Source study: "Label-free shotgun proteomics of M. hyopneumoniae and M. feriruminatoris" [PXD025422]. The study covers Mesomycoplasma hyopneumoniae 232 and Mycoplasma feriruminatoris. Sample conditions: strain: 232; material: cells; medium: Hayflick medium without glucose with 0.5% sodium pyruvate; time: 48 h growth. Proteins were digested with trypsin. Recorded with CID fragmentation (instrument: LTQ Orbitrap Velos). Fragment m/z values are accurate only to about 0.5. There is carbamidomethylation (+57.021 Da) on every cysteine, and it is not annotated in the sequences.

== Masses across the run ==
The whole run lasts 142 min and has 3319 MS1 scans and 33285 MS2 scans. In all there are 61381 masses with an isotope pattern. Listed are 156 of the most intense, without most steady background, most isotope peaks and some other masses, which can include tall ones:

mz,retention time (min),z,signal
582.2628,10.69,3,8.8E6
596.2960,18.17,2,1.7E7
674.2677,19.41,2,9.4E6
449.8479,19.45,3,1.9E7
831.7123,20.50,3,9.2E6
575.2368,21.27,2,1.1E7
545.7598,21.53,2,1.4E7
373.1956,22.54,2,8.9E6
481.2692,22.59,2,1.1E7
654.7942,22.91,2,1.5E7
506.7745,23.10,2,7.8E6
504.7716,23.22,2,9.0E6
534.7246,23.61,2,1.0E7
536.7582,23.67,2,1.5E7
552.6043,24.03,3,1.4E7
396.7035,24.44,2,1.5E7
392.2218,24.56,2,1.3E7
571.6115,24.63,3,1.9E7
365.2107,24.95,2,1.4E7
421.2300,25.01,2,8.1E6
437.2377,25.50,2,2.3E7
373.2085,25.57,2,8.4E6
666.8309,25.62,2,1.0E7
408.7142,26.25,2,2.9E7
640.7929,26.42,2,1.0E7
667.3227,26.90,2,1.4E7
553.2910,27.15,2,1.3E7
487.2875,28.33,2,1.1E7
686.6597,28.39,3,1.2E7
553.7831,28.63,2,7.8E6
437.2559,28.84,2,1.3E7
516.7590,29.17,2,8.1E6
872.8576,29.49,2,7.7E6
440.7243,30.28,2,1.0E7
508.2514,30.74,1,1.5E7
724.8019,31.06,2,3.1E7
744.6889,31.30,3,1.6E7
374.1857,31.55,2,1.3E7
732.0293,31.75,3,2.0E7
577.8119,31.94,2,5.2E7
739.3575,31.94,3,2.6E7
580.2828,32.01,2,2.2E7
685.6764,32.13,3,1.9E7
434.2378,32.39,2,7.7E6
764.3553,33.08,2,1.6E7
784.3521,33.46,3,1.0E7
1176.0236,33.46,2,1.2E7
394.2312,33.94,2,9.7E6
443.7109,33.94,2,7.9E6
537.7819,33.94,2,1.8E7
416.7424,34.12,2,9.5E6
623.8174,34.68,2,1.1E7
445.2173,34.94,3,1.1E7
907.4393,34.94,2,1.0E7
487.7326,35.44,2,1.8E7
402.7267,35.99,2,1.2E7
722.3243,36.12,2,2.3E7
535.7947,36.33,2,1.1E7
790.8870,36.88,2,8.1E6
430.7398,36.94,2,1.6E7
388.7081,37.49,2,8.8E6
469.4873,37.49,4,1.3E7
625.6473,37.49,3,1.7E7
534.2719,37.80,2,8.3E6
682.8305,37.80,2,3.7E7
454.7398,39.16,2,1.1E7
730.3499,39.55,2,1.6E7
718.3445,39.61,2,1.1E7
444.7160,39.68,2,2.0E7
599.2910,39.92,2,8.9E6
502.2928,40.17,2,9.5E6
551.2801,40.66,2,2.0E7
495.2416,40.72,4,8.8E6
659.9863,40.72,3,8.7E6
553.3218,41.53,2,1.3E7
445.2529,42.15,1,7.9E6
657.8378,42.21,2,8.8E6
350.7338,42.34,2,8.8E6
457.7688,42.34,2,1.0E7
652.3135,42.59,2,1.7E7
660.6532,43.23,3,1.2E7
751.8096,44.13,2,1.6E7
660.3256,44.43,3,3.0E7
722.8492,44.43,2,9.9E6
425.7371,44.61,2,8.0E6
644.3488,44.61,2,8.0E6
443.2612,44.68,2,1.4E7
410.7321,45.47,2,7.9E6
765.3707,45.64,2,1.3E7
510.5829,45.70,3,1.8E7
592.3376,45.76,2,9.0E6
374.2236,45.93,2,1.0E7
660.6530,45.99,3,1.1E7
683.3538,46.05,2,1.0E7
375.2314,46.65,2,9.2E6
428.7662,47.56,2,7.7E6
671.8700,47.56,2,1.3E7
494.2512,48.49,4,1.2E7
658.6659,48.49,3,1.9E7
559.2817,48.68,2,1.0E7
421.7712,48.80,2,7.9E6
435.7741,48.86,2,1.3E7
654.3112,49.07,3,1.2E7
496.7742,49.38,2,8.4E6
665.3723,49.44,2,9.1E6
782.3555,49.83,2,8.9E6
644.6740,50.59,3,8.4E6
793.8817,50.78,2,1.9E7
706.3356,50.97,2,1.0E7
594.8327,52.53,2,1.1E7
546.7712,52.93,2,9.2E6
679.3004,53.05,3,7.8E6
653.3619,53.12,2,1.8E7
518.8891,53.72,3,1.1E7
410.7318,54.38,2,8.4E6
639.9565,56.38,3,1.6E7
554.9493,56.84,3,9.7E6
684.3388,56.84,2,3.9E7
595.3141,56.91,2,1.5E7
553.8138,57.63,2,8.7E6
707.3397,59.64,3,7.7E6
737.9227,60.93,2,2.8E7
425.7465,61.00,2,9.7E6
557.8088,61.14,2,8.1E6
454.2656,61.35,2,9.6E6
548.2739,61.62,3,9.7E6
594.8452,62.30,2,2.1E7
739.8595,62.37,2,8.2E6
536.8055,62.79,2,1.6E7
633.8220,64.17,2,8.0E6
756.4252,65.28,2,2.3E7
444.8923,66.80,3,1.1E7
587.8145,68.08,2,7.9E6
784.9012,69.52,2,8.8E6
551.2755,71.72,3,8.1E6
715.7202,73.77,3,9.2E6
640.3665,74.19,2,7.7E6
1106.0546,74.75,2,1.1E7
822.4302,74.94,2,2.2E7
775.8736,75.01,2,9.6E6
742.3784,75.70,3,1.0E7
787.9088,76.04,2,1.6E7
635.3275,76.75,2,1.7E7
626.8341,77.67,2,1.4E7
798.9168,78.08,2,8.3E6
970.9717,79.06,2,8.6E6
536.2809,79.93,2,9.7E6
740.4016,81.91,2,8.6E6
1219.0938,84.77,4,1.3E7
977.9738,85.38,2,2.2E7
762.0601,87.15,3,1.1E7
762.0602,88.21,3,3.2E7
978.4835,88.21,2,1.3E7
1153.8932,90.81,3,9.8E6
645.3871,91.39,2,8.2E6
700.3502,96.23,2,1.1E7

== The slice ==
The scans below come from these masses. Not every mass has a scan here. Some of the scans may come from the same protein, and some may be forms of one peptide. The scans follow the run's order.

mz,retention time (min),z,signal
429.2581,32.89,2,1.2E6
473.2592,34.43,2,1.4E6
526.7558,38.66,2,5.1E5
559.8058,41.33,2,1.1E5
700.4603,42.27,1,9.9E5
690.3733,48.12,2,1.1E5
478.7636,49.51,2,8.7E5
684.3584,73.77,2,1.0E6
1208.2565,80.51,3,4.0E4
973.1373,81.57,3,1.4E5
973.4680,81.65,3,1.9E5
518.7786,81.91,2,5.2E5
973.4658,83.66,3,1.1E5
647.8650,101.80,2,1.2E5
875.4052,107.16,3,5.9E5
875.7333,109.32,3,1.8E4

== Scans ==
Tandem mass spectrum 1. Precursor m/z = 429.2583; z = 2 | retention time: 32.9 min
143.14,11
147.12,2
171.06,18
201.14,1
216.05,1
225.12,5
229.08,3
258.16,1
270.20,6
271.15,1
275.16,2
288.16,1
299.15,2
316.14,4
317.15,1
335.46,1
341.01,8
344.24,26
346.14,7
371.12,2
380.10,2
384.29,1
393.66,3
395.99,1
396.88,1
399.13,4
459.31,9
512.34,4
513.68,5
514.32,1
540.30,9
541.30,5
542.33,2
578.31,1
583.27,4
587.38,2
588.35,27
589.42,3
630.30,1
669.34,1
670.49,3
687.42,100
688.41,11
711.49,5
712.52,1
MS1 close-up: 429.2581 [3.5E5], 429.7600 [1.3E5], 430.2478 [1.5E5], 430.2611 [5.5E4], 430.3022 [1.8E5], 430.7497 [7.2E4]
Best hit: AVVEIAQK
P(correct): 0.99
Next best: none in contention
Source protein: ABC transporter ATP binding protein (mhp611, Q5ZZU6, Mesomycoplasma hyopneumoniae)
Matched peaks: 275.16 y2 | 346.14 y3 | 459.31 y4 | 588.35 y5 | 687.42 y6 | 344.24 y6²⁺ | 393.66 y7²⁺ | 171.06 b2 | 270.20 b3 | 399.13 b4 | 512.34 b5 | 583.27 b6 | 711.49 b7 | 670.49 y6-NH3 | 143.14 a2 | 589.42 y5 M+1 | 688.41 y6 M+1 | 712.52 b7 M+1

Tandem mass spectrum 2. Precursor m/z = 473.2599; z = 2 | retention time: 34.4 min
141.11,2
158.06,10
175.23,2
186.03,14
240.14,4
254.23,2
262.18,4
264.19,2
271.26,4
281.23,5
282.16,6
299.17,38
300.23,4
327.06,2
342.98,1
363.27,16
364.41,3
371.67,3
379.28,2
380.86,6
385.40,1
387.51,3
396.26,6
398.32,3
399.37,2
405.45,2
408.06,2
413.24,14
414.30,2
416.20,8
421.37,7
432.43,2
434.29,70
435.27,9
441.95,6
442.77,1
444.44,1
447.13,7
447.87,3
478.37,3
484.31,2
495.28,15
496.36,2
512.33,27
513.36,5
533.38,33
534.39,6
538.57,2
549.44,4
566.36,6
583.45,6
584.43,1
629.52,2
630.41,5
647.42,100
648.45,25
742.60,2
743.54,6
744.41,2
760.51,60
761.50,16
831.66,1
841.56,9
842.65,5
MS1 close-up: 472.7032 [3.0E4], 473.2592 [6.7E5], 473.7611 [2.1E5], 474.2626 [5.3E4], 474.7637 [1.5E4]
Best hit: NALNVATSR
P(correct): 0.99
Next best: none in contention
Source protein: ABC transporter ATP binding protein (mhp611, Q5ZZU6, Mesomycoplasma hyopneumoniae)
Matched peaks: 262.18 y2 | 363.27 y3 | 434.29 y4 | 533.38 y5 | 647.42 y6 | 760.51 y7 | 380.86 y7²⁺ | 186.03 b2 | 299.17 b3 | 413.24 b4 | 512.33 b5 | 583.45 b6 | 630.41 y6-NH3 | 281.23 b3-H2O | 282.16 b3-NH3 | 396.26 b4-NH3 | 495.28 b5-NH3 | 566.36 b6-NH3 | 271.26 a3 | 158.06 a2 or y1-NH3 | 364.41 y3 M+1 | 414.30 b4 M+1 | 435.27 y4 M+1 | 496.36 b5-NH3 M+1 | 513.36 b5 M+1 | 534.39 y5 M+1 | 584.43 b6 M+1 | 648.45 y6 M+1 | 761.50 y7 M+1

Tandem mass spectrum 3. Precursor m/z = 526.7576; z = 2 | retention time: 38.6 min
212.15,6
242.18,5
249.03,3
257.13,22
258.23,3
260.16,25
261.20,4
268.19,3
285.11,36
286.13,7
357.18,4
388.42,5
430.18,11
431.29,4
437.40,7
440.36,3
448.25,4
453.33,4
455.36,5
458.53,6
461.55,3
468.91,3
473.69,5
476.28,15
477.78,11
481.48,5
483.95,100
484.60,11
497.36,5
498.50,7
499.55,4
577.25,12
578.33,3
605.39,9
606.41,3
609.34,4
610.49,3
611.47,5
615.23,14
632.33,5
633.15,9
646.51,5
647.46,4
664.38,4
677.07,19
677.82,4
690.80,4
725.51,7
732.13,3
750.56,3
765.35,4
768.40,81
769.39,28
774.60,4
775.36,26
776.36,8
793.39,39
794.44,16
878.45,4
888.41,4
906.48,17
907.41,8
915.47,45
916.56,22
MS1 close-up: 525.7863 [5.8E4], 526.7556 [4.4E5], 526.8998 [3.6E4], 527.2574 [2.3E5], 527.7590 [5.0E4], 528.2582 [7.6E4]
Best hit: HFYESELK
P(correct): 0.99
Next best: none in contention
Source protein: ABC transporter ATP binding protein (mhp611, Q5ZZU6, Mesomycoplasma hyopneumoniae)
Matched peaks: 260.16 y2 | 476.28 y4 | 605.39 y5 | 768.40 y6 | 915.47 y7 | 285.11 b2 | 448.25 b3 | 577.25 b4 | 664.38 b5 | 793.39 b6 | 906.48 b7 | 242.18 y2-H2O | 430.18 b3-H2O | 775.36 b6-H2O | 888.41 b7-H2O | 257.13 a2 | 765.35 a6 | 878.45 a7 | 431.29 b3-H2O M+1 | 578.33 b4 M+1 | 606.41 y5 M+1 | 769.39 y6 M+1 | 776.36 b6-H2O M+1 | 794.44 b6 M+1 | 907.41 b7 M+1 | 916.56 y7 M+1

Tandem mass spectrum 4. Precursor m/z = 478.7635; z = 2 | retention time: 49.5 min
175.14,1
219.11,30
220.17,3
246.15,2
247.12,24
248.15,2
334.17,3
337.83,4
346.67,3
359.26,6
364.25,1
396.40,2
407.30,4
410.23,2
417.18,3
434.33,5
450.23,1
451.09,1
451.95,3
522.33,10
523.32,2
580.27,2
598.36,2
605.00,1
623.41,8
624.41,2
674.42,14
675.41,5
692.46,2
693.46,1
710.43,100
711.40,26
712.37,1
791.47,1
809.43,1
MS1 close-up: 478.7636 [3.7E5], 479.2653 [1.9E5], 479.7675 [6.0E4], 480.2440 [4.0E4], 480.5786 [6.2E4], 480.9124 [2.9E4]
Best hit: FVSTYIAR
P(correct): 0.99
Next best: none in contention
Source protein: ABC transporter ATP binding protein (mhp611, Q5ZZU6, Mesomycoplasma hyopneumoniae)
Matched peaks: 175.14 y1 | 246.15 y2 | 359.26 y3 | 522.33 y4 | 623.41 y5 | 710.43 y6 | 247.12 b2 | 334.17 b3 | 711.40 b6 | 692.46 y6-H2O | 346.67 y6-H2O²⁺ | 417.18 b4-H2O | 219.11 a2 | 407.30 a4 | 523.32 y4 M+1 | 624.41 y5 M+1 | 712.37 b6 M+1

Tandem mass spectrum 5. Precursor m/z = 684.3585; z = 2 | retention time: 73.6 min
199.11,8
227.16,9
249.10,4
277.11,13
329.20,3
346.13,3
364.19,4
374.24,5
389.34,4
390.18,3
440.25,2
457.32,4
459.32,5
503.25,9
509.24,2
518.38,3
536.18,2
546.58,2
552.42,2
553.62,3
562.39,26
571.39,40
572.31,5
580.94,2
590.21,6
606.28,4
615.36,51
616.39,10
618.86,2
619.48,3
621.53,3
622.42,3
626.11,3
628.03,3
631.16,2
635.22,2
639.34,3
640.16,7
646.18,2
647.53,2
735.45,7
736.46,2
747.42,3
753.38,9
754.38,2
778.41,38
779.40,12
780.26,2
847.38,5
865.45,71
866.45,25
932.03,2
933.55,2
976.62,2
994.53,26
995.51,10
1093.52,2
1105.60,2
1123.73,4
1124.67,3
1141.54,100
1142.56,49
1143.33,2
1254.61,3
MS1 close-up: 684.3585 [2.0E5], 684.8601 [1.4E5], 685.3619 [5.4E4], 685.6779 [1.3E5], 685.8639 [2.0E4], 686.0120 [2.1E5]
Best hit: IIFESYPEIEK
P(correct): 0.99
Next best: none in contention
Source protein: ABC transporter ATP binding protein (mhp611, Q5ZZU6, Mesomycoplasma hyopneumoniae)
Matched peaks: 389.34 y3 | 518.38 y4 | 615.36 y5 | 778.41 y6 | 865.45 y7 | 994.53 y8 | 1141.54 y9 | 571.39 y9²⁺ | 1254.61 y10 | 628.03 y10²⁺ | 227.16 b2 | 374.24 b3 | 503.25 b4 | 590.21 b5 | 753.38 b6 | 847.38 y7-H2O | 735.45 b6-H2O | 199.11 a2 | 562.39 y9-H2O²⁺ or a5 | 616.39 y5 M+1 | 736.46 b6-H2O M+1 | 754.38 b6 M+1 | 779.40 y6 M+1 | 866.45 y7 M+1 | 995.51 y8 M+1 | 1142.56 y9 M+1

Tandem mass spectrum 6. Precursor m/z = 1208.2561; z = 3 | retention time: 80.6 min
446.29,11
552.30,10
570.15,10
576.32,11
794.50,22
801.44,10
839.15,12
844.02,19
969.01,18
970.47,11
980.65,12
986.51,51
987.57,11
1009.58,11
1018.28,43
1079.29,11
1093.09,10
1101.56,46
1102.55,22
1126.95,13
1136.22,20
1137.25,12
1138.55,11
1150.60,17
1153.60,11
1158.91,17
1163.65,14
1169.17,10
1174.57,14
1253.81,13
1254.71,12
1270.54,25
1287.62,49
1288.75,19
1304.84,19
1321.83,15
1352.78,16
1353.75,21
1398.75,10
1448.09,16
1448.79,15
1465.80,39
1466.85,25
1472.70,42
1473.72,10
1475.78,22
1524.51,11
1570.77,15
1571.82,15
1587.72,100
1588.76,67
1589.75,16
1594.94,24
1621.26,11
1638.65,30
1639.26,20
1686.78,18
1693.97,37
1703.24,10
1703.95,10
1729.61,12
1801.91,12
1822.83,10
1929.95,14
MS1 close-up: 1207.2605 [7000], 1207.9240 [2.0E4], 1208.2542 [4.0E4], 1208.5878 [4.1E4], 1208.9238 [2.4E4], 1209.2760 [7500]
Best hit: IANNYKFEGTDVIEVQN[Deamidated]VN[Deamidated]GQWDGQQNLVEAK
P(correct): 0.65
Next best: IANNYKFEGTDVIEVQ[Deamidated]NVN[Deamidated]GQWDGQQNLVEAK (confidence 0.25)
Source protein: ABC transporter ATP binding protein (mhp611, Q5ZZU6, Mesomycoplasma hyopneumoniae)
Matched peaks under the best match: 446.29 y4 | 801.44 y7 | 986.51 y9 | 1101.56 y10 | 1287.62 y11 | 1472.70 y13 | 1587.72 y14 | 794.50 y14²⁺ | 1686.78 y15 | 844.02 y15²⁺ | 1801.91 y16 | 1929.95 y17 | 1136.22 y20²⁺ | 1524.51 y27²⁺ | 576.32 b5 | 1138.55 b10 | 1352.78 b12 | 1465.80 b13 | 1693.97 b15 | 969.01 b17²⁺ | 1018.28 b18²⁺ | 1475.78 b26²⁺ | 1638.65 b29²⁺ | 1703.24 b30²⁺ | 1398.75 y12-NH3 | 1570.77 y14-NH3 | 1448.79 b13-NH3 | 1009.58 b18-H2O²⁺ or a9 | 987.57 y9 M+1 | 1102.55 y10 M+1 | 1288.75 y11 M+1 | 1466.85 b13 M+1 | 1473.72 y13 M+1 | 1571.82 y14-NH3 M+1 | 1588.76 y14 M+1

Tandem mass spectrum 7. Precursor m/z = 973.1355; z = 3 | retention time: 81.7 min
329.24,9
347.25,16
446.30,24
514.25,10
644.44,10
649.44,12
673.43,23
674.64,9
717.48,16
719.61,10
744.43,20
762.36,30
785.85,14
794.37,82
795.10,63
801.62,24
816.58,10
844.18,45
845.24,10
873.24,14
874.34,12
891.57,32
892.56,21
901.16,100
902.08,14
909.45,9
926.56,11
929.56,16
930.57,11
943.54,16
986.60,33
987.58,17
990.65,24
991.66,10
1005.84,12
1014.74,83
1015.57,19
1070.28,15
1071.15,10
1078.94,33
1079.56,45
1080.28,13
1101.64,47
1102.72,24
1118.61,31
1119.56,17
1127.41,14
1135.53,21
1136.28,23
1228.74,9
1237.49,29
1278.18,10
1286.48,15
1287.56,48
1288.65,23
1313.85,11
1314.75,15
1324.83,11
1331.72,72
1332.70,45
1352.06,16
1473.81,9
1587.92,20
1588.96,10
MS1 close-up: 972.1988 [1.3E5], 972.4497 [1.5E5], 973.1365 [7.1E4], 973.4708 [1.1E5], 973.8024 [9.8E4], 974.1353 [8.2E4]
Best hit: FEGTDVIEVQNVNGQWDGQQNLVEAK
P(correct): 0.99
Next best: none in contention
Source protein: ABC transporter ATP binding protein (mhp611, Q5ZZU6, Mesomycoplasma hyopneumoniae)
Matched peaks: 347.25 y3 | 446.30 y4 | 673.43 y6 | 801.62 y7 | 929.56 y8 | 986.60 y9 | 1101.64 y10 | 1287.56 y11 | 644.44 y11²⁺ | 794.37 y14²⁺ | 1078.94 y19²⁺ | 1135.53 y20²⁺ | 649.44 b6 | 762.36 b7 | 891.57 b8 | 990.65 b9 | 1118.61 b10 | 1331.72 b12 | 1286.48 b23²⁺ | 329.24 y3-H2O | 744.43 b7-H2O | 1314.75 b12-NH3 | 892.56 b8 M+1 | 930.57 y8 M+1 | 987.58 y9 M+1 | 991.66 b9 M+1 | 1102.72 y10 M+1 | 1119.56 b10 M+1 | 1288.65 y11 M+1 | 1332.70 b12 M+1

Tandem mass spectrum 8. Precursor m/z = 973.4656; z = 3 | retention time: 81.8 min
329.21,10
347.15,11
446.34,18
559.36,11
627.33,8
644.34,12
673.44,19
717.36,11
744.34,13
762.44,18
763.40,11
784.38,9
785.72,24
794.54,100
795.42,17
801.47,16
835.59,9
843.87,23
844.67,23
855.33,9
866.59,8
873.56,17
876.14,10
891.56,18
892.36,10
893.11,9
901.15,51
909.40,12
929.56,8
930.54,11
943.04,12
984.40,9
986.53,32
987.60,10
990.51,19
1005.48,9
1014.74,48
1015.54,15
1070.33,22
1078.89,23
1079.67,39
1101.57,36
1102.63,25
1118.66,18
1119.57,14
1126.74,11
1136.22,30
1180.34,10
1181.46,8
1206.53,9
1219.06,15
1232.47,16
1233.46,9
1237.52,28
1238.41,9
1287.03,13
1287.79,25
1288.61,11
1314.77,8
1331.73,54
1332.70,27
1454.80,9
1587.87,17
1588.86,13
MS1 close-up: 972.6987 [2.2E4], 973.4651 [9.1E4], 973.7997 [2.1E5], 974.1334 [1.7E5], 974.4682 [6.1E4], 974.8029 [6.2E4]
Against scan 7, this peptide measures about 0.99 Da heavier. Recurring here: scan 7's y4, y6, y7, y8, y9, y10, y11 and y14²⁺.
Best hit: FEGTDVIEVQNVN[Deamidated]GQWDGQQNLVEAK
P(correct): 0.85
Next best: FEGTDVIEVQNVNGQ[Deamidated]WDGQQNLVEAK (confidence 0.05)
Source protein: ABC transporter ATP binding protein (mhp611, Q5ZZU6, Mesomycoplasma hyopneumoniae)
Matched peaks under the best match: 347.15 y3 | 446.34 y4 | 559.36 y5 | 673.44 y6 | 801.47 y7 | 929.56 y8 | 986.53 y9 | 1101.57 y10 | 1287.79 y11 | 1587.87 y14 | 794.54 y14²⁺ | 843.87 y15²⁺ | 901.15 y16²⁺ | 1014.74 y18²⁺ | 762.44 b7 | 891.56 b8 | 990.51 b9 | 1118.66 b10 | 1331.73 b12 | 909.40 b16²⁺ | 1287.03 b23²⁺ | 329.21 y3-H2O | 1454.80 y13-H2O | 1126.74 y20-H2O²⁺ | 873.56 b8-H2O | 1314.77 b12-NH3 | 763.40 b7 M+1 | 892.36 b8 M+1 | 987.60 y9 M+1 | 1102.63 y10 M+1 | 1119.57 b10 M+1 | 1288.61 y11 M+1 | 1332.70 b12 M+1 | 1588.86 y14 M+1

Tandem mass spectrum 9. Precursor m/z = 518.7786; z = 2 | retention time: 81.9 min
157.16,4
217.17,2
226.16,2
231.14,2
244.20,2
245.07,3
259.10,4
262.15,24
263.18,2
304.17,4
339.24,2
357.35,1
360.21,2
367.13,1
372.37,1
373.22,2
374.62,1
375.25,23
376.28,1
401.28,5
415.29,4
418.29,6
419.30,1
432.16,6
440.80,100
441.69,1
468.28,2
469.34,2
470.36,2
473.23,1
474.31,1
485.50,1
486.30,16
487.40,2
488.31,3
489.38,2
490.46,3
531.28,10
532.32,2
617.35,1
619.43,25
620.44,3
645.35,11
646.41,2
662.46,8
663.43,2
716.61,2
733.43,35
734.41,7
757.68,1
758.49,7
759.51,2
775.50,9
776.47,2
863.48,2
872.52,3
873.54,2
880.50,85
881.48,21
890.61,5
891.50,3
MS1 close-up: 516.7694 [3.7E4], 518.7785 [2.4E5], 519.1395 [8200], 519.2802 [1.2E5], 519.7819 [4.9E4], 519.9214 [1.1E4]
Best hit: GVFNIMLDK
P(correct): 0.99
Next best: none in contention
Source protein: ABC transporter ATP binding protein (mhp611, Q5ZZU6, Mesomycoplasma hyopneumoniae)
Matched peaks: 262.15 y2 | 375.25 y3 | 619.43 y5 | 733.43 y6 | 880.50 y7 | 440.80 y7²⁺ | 490.46 y8²⁺ | 157.16 b2 | 304.17 b3 | 418.29 b4 | 531.28 b5 | 662.46 b6 | 775.50 b7 | 890.61 b8 | 244.20 y2-H2O | 488.31 y4-H2O | 863.48 y7-NH3 | 401.28 b4-NH3 | 645.35 b6-NH3 | 758.49 b7-NH3 | 872.52 b8-H2O | 376.28 y3 M+1 | 419.30 b4 M+1 | 532.32 b5 M+1 | 620.44 y5 M+1 | 646.41 b6-NH3 M+1 | 663.43 b6 M+1 | 734.41 y6 M+1 | 759.51 b7-NH3 M+1 | 776.47 b7 M+1 | 881.48 y7 M+1 | 891.50 b8 M+1

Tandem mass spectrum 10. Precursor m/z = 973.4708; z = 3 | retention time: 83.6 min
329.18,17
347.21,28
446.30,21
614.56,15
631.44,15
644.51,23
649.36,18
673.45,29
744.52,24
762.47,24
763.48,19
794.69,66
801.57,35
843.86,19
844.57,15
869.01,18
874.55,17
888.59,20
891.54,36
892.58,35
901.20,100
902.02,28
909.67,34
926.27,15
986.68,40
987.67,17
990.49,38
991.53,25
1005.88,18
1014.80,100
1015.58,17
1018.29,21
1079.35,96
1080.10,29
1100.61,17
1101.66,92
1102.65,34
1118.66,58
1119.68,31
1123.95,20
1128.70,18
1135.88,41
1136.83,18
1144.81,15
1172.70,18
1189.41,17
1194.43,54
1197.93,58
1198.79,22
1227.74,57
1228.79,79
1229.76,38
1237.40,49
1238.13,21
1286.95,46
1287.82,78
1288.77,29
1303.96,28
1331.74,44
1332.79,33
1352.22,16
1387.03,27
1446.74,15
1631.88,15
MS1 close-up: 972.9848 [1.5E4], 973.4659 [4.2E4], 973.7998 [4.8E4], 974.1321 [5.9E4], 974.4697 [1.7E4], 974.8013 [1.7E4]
The same precursor as scan 8, but 2 min later. The peaks in common include scan 8's y7, y9, y10, y11, y14²⁺, y15²⁺, y16²⁺ and y18²⁺.
Best hit: FEGTDVIEVQNVN[Deamidated]GQWDGQQNLVEAK
P(correct): 0.90
Next best: none in contention
Source protein: ABC transporter ATP binding protein (mhp611, Q5ZZU6, Mesomycoplasma hyopneumoniae)
Matched peaks: 347.21 y3 | 446.30 y4 | 673.45 y6 | 801.57 y7 | 986.68 y9 | 1101.66 y10 | 1287.82 y11 | 644.51 y11²⁺ | 794.69 y14²⁺ | 843.86 y15²⁺ | 901.20 y16²⁺ | 1014.80 y18²⁺ | 1079.35 y19²⁺ | 1135.88 y20²⁺ | 649.36 b6 | 762.47 b7 | 891.54 b8 | 990.49 b9 | 1118.66 b10 | 1331.74 b12 | 1446.74 b13 | 1631.88 b15 | 909.67 b16²⁺ | 1123.95 b20²⁺ | 1237.40 b22²⁺ | 1286.95 b23²⁺ | 1387.03 b25²⁺ | 631.44 b6-H2O | 744.52 b7-H2O | 1100.61 b10-H2O | 987.67 y9 M+1 | 991.53 b9 M+1 | 1102.65 y10 M+1 | 1119.68 b10 M+1 | 1288.77 y11 M+1 | 1332.79 b12 M+1

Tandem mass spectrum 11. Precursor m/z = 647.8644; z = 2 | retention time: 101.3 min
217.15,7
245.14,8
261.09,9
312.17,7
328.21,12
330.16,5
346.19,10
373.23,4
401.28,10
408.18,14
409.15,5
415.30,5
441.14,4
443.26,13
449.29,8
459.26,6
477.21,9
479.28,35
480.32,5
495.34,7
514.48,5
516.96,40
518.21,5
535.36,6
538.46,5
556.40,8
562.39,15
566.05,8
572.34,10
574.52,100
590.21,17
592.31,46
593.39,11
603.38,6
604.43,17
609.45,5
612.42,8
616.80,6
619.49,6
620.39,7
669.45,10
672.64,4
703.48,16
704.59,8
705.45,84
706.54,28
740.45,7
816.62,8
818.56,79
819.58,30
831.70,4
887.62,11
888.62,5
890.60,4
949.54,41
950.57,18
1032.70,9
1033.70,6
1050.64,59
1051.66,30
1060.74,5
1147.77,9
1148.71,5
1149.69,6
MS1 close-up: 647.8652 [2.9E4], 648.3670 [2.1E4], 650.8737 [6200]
Best hit: FPTMIILAFNK
P(correct): 0.99
Next best: none in contention
Source protein: ABC transporter ATP binding protein (mhp611, Q5ZZU6, Mesomycoplasma hyopneumoniae)
Matched peaks: 261.09 y2 | 408.18 y3 | 479.28 y4 | 592.31 y5 | 705.45 y6 | 818.56 y7 | 949.54 y8 | 1050.64 y9 | 1147.77 y10 | 574.52 y10²⁺ | 245.14 b2 | 346.19 b3 | 477.21 b4 | 590.21 b5 | 703.48 b6 | 816.62 b7 | 887.62 b8 | 1032.70 y9-H2O | 516.96 y9-H2O²⁺ | 328.21 b3-H2O | 459.26 b4-H2O | 572.34 b5-H2O | 217.15 a2 | 449.29 a4 | 409.15 y3 M+1 | 480.32 y4 M+1 | 593.39 y5 M+1 | 704.59 b6 M+1 | 706.54 y6 M+1 | 819.58 y7 M+1 | 888.62 b8 M+1 | 950.57 y8 M+1 | 1033.70 y9-H2O M+1 | 1051.66 y9 M+1

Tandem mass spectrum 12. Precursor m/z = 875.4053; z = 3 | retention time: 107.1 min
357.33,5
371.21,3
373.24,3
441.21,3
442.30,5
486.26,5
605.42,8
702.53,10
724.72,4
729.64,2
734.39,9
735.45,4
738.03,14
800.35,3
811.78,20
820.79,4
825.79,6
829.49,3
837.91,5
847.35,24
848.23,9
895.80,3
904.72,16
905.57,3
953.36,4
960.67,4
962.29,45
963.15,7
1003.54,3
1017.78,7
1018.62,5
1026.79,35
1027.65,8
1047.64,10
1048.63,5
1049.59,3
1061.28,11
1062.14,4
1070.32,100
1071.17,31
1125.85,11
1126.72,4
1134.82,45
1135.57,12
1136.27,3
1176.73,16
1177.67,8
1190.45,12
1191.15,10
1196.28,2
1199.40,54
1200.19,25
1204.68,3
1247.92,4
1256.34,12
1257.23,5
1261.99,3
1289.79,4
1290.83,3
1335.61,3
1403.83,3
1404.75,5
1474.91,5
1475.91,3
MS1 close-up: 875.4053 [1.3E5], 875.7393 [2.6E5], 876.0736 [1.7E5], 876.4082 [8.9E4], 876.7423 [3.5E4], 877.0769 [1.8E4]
Best hit: INEESEDDAFANIESILEYAHSK
P(correct): 0.99
Next best: none in contention
Source protein: ABC transporter ATP binding protein (mhp611, Q5ZZU6, Mesomycoplasma hyopneumoniae)
Matched peaks: 371.21 y3 | 442.30 y4 | 605.42 y5 | 734.39 y6 | 960.67 y8 | 1047.64 y9 | 1176.73 y10 | 1289.79 y11 | 1403.83 y12 | 1474.91 y13 | 738.03 y13²⁺ | 811.78 y14²⁺ | 904.72 y16²⁺ | 962.29 y17²⁺ | 1026.79 y18²⁺ | 1070.32 y19²⁺ | 1134.82 y20²⁺ | 1199.40 y21²⁺ | 1256.34 y22²⁺ | 357.33 b3 | 486.26 b4 | 1003.54 b9 | 1335.61 b12 | 1196.28 b21²⁺ | 829.49 y7-H2O | 1061.28 y19-H2O²⁺ | 1125.85 y20-H2O²⁺ | 800.35 b7-NH3 | 702.53 y12²⁺ or b6 | 847.35 y15²⁺ or y7 | 735.45 y6 M+1 | 1048.63 y9 M+1 | 1177.67 y10 M+1 | 1290.83 y11 M+1 | 1475.91 y13 M+1

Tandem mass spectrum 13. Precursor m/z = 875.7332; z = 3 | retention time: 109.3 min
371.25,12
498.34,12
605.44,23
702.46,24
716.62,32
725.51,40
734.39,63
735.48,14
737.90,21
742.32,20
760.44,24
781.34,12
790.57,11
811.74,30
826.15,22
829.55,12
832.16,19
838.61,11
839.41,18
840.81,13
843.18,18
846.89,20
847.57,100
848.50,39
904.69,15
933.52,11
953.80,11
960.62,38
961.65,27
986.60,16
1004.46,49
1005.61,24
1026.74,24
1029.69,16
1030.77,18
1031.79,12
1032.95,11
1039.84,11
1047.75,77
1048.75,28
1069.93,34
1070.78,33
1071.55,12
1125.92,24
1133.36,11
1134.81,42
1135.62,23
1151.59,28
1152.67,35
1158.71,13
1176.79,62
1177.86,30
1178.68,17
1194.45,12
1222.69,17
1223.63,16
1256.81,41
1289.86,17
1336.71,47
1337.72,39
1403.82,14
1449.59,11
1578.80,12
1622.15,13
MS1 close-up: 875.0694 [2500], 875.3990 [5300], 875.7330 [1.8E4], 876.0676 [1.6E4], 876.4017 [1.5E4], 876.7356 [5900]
Relative to scan 12, this peptide measures about 0.98 Da heavier. Recurring here: that scan's y12, y13²⁺, y14²⁺, y16²⁺, y18²⁺, y19²⁺, y20²⁺ and y22²⁺.
Best hit: IN[Deamidated]EESEDDAFANIESILEYAHSK
P(correct): 0.95
Next best: none in contention
Source protein: ABC transporter ATP binding protein (mhp611, Q5ZZU6, Mesomycoplasma hyopneumoniae)
Matched peaks: 371.25 y3 | 605.44 y5 | 734.39 y6 | 847.57 y7 | 960.62 y8 | 1047.75 y9 | 1176.79 y10 | 1289.86 y11 | 1403.82 y12 | 702.46 y12²⁺ | 737.90 y13²⁺ | 811.74 y14²⁺ | 904.69 y16²⁺ | 1026.74 y18²⁺ | 1069.93 y19²⁺ | 1134.81 y20²⁺ | 1256.81 y22²⁺ | 933.52 b8 | 1004.46 b9 | 1151.59 b10 | 1222.69 b11 | 1336.71 b12 | 1449.59 b13 | 725.51 b13²⁺ | 1578.80 b14 | 829.55 y7-H2O | 1029.69 y9-H2O | 1158.71 y10-H2O | 716.62 b13-H2O²⁺ | 735.48 y6 M+1 | 848.50 y7 M+1 | 961.65 y8 M+1 | 1005.61 b9 M+1 | 1048.75 y9 M+1 | 1177.86 y10 M+1 | 1223.63 b11 M+1 | 1337.72 b12 M+1

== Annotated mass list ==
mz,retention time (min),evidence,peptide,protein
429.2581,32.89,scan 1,AVVEIAQK,mhp611
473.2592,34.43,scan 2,NALNVATSR,mhp611
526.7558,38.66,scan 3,HFYESELK,mhp611
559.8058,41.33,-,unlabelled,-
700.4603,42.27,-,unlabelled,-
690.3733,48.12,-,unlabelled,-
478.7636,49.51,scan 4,FVSTYIAR,mhp611
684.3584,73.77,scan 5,IIFESYPEIEK,mhp611
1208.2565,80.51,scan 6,IANNYKFEGTDVIEVQN[Deamidated]VN[Deamidated]GQWDGQQNLVEAK (site uncertain),mhp611
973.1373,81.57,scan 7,FEGTDVIEVQNVNGQWDGQQNLVEAK,mhp611
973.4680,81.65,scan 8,FEGTDVIEVQNVN[Deamidated]GQWDGQQNLVEAK (site uncertain),mhp611
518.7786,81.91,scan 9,GVFNIMLDK,mhp611
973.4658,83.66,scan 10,FEGTDVIEVQNVN[Deamidated]GQWDGQQNLVEAK,mhp611
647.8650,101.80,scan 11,FPTMIILAFNK,mhp611
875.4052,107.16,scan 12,INEESEDDAFANIESILEYAHSK,mhp611
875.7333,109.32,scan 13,IN[Deamidated]EESEDDAFANIESILEYAHSK,mhp611

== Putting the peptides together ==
- Scans 1, 2, 3, 4, 5, 6, 7, 8, 9, 10, 11, 12 and 13: 10 peptides of ABC transporter ATP binding protein (mhp611, Q5ZZU6, Mesomycoplasma hyopneumoniae). These scans cover residues 709-740, 756-803, 808-818, 827-837, 872-879 and 884-892 of its 1066 residues.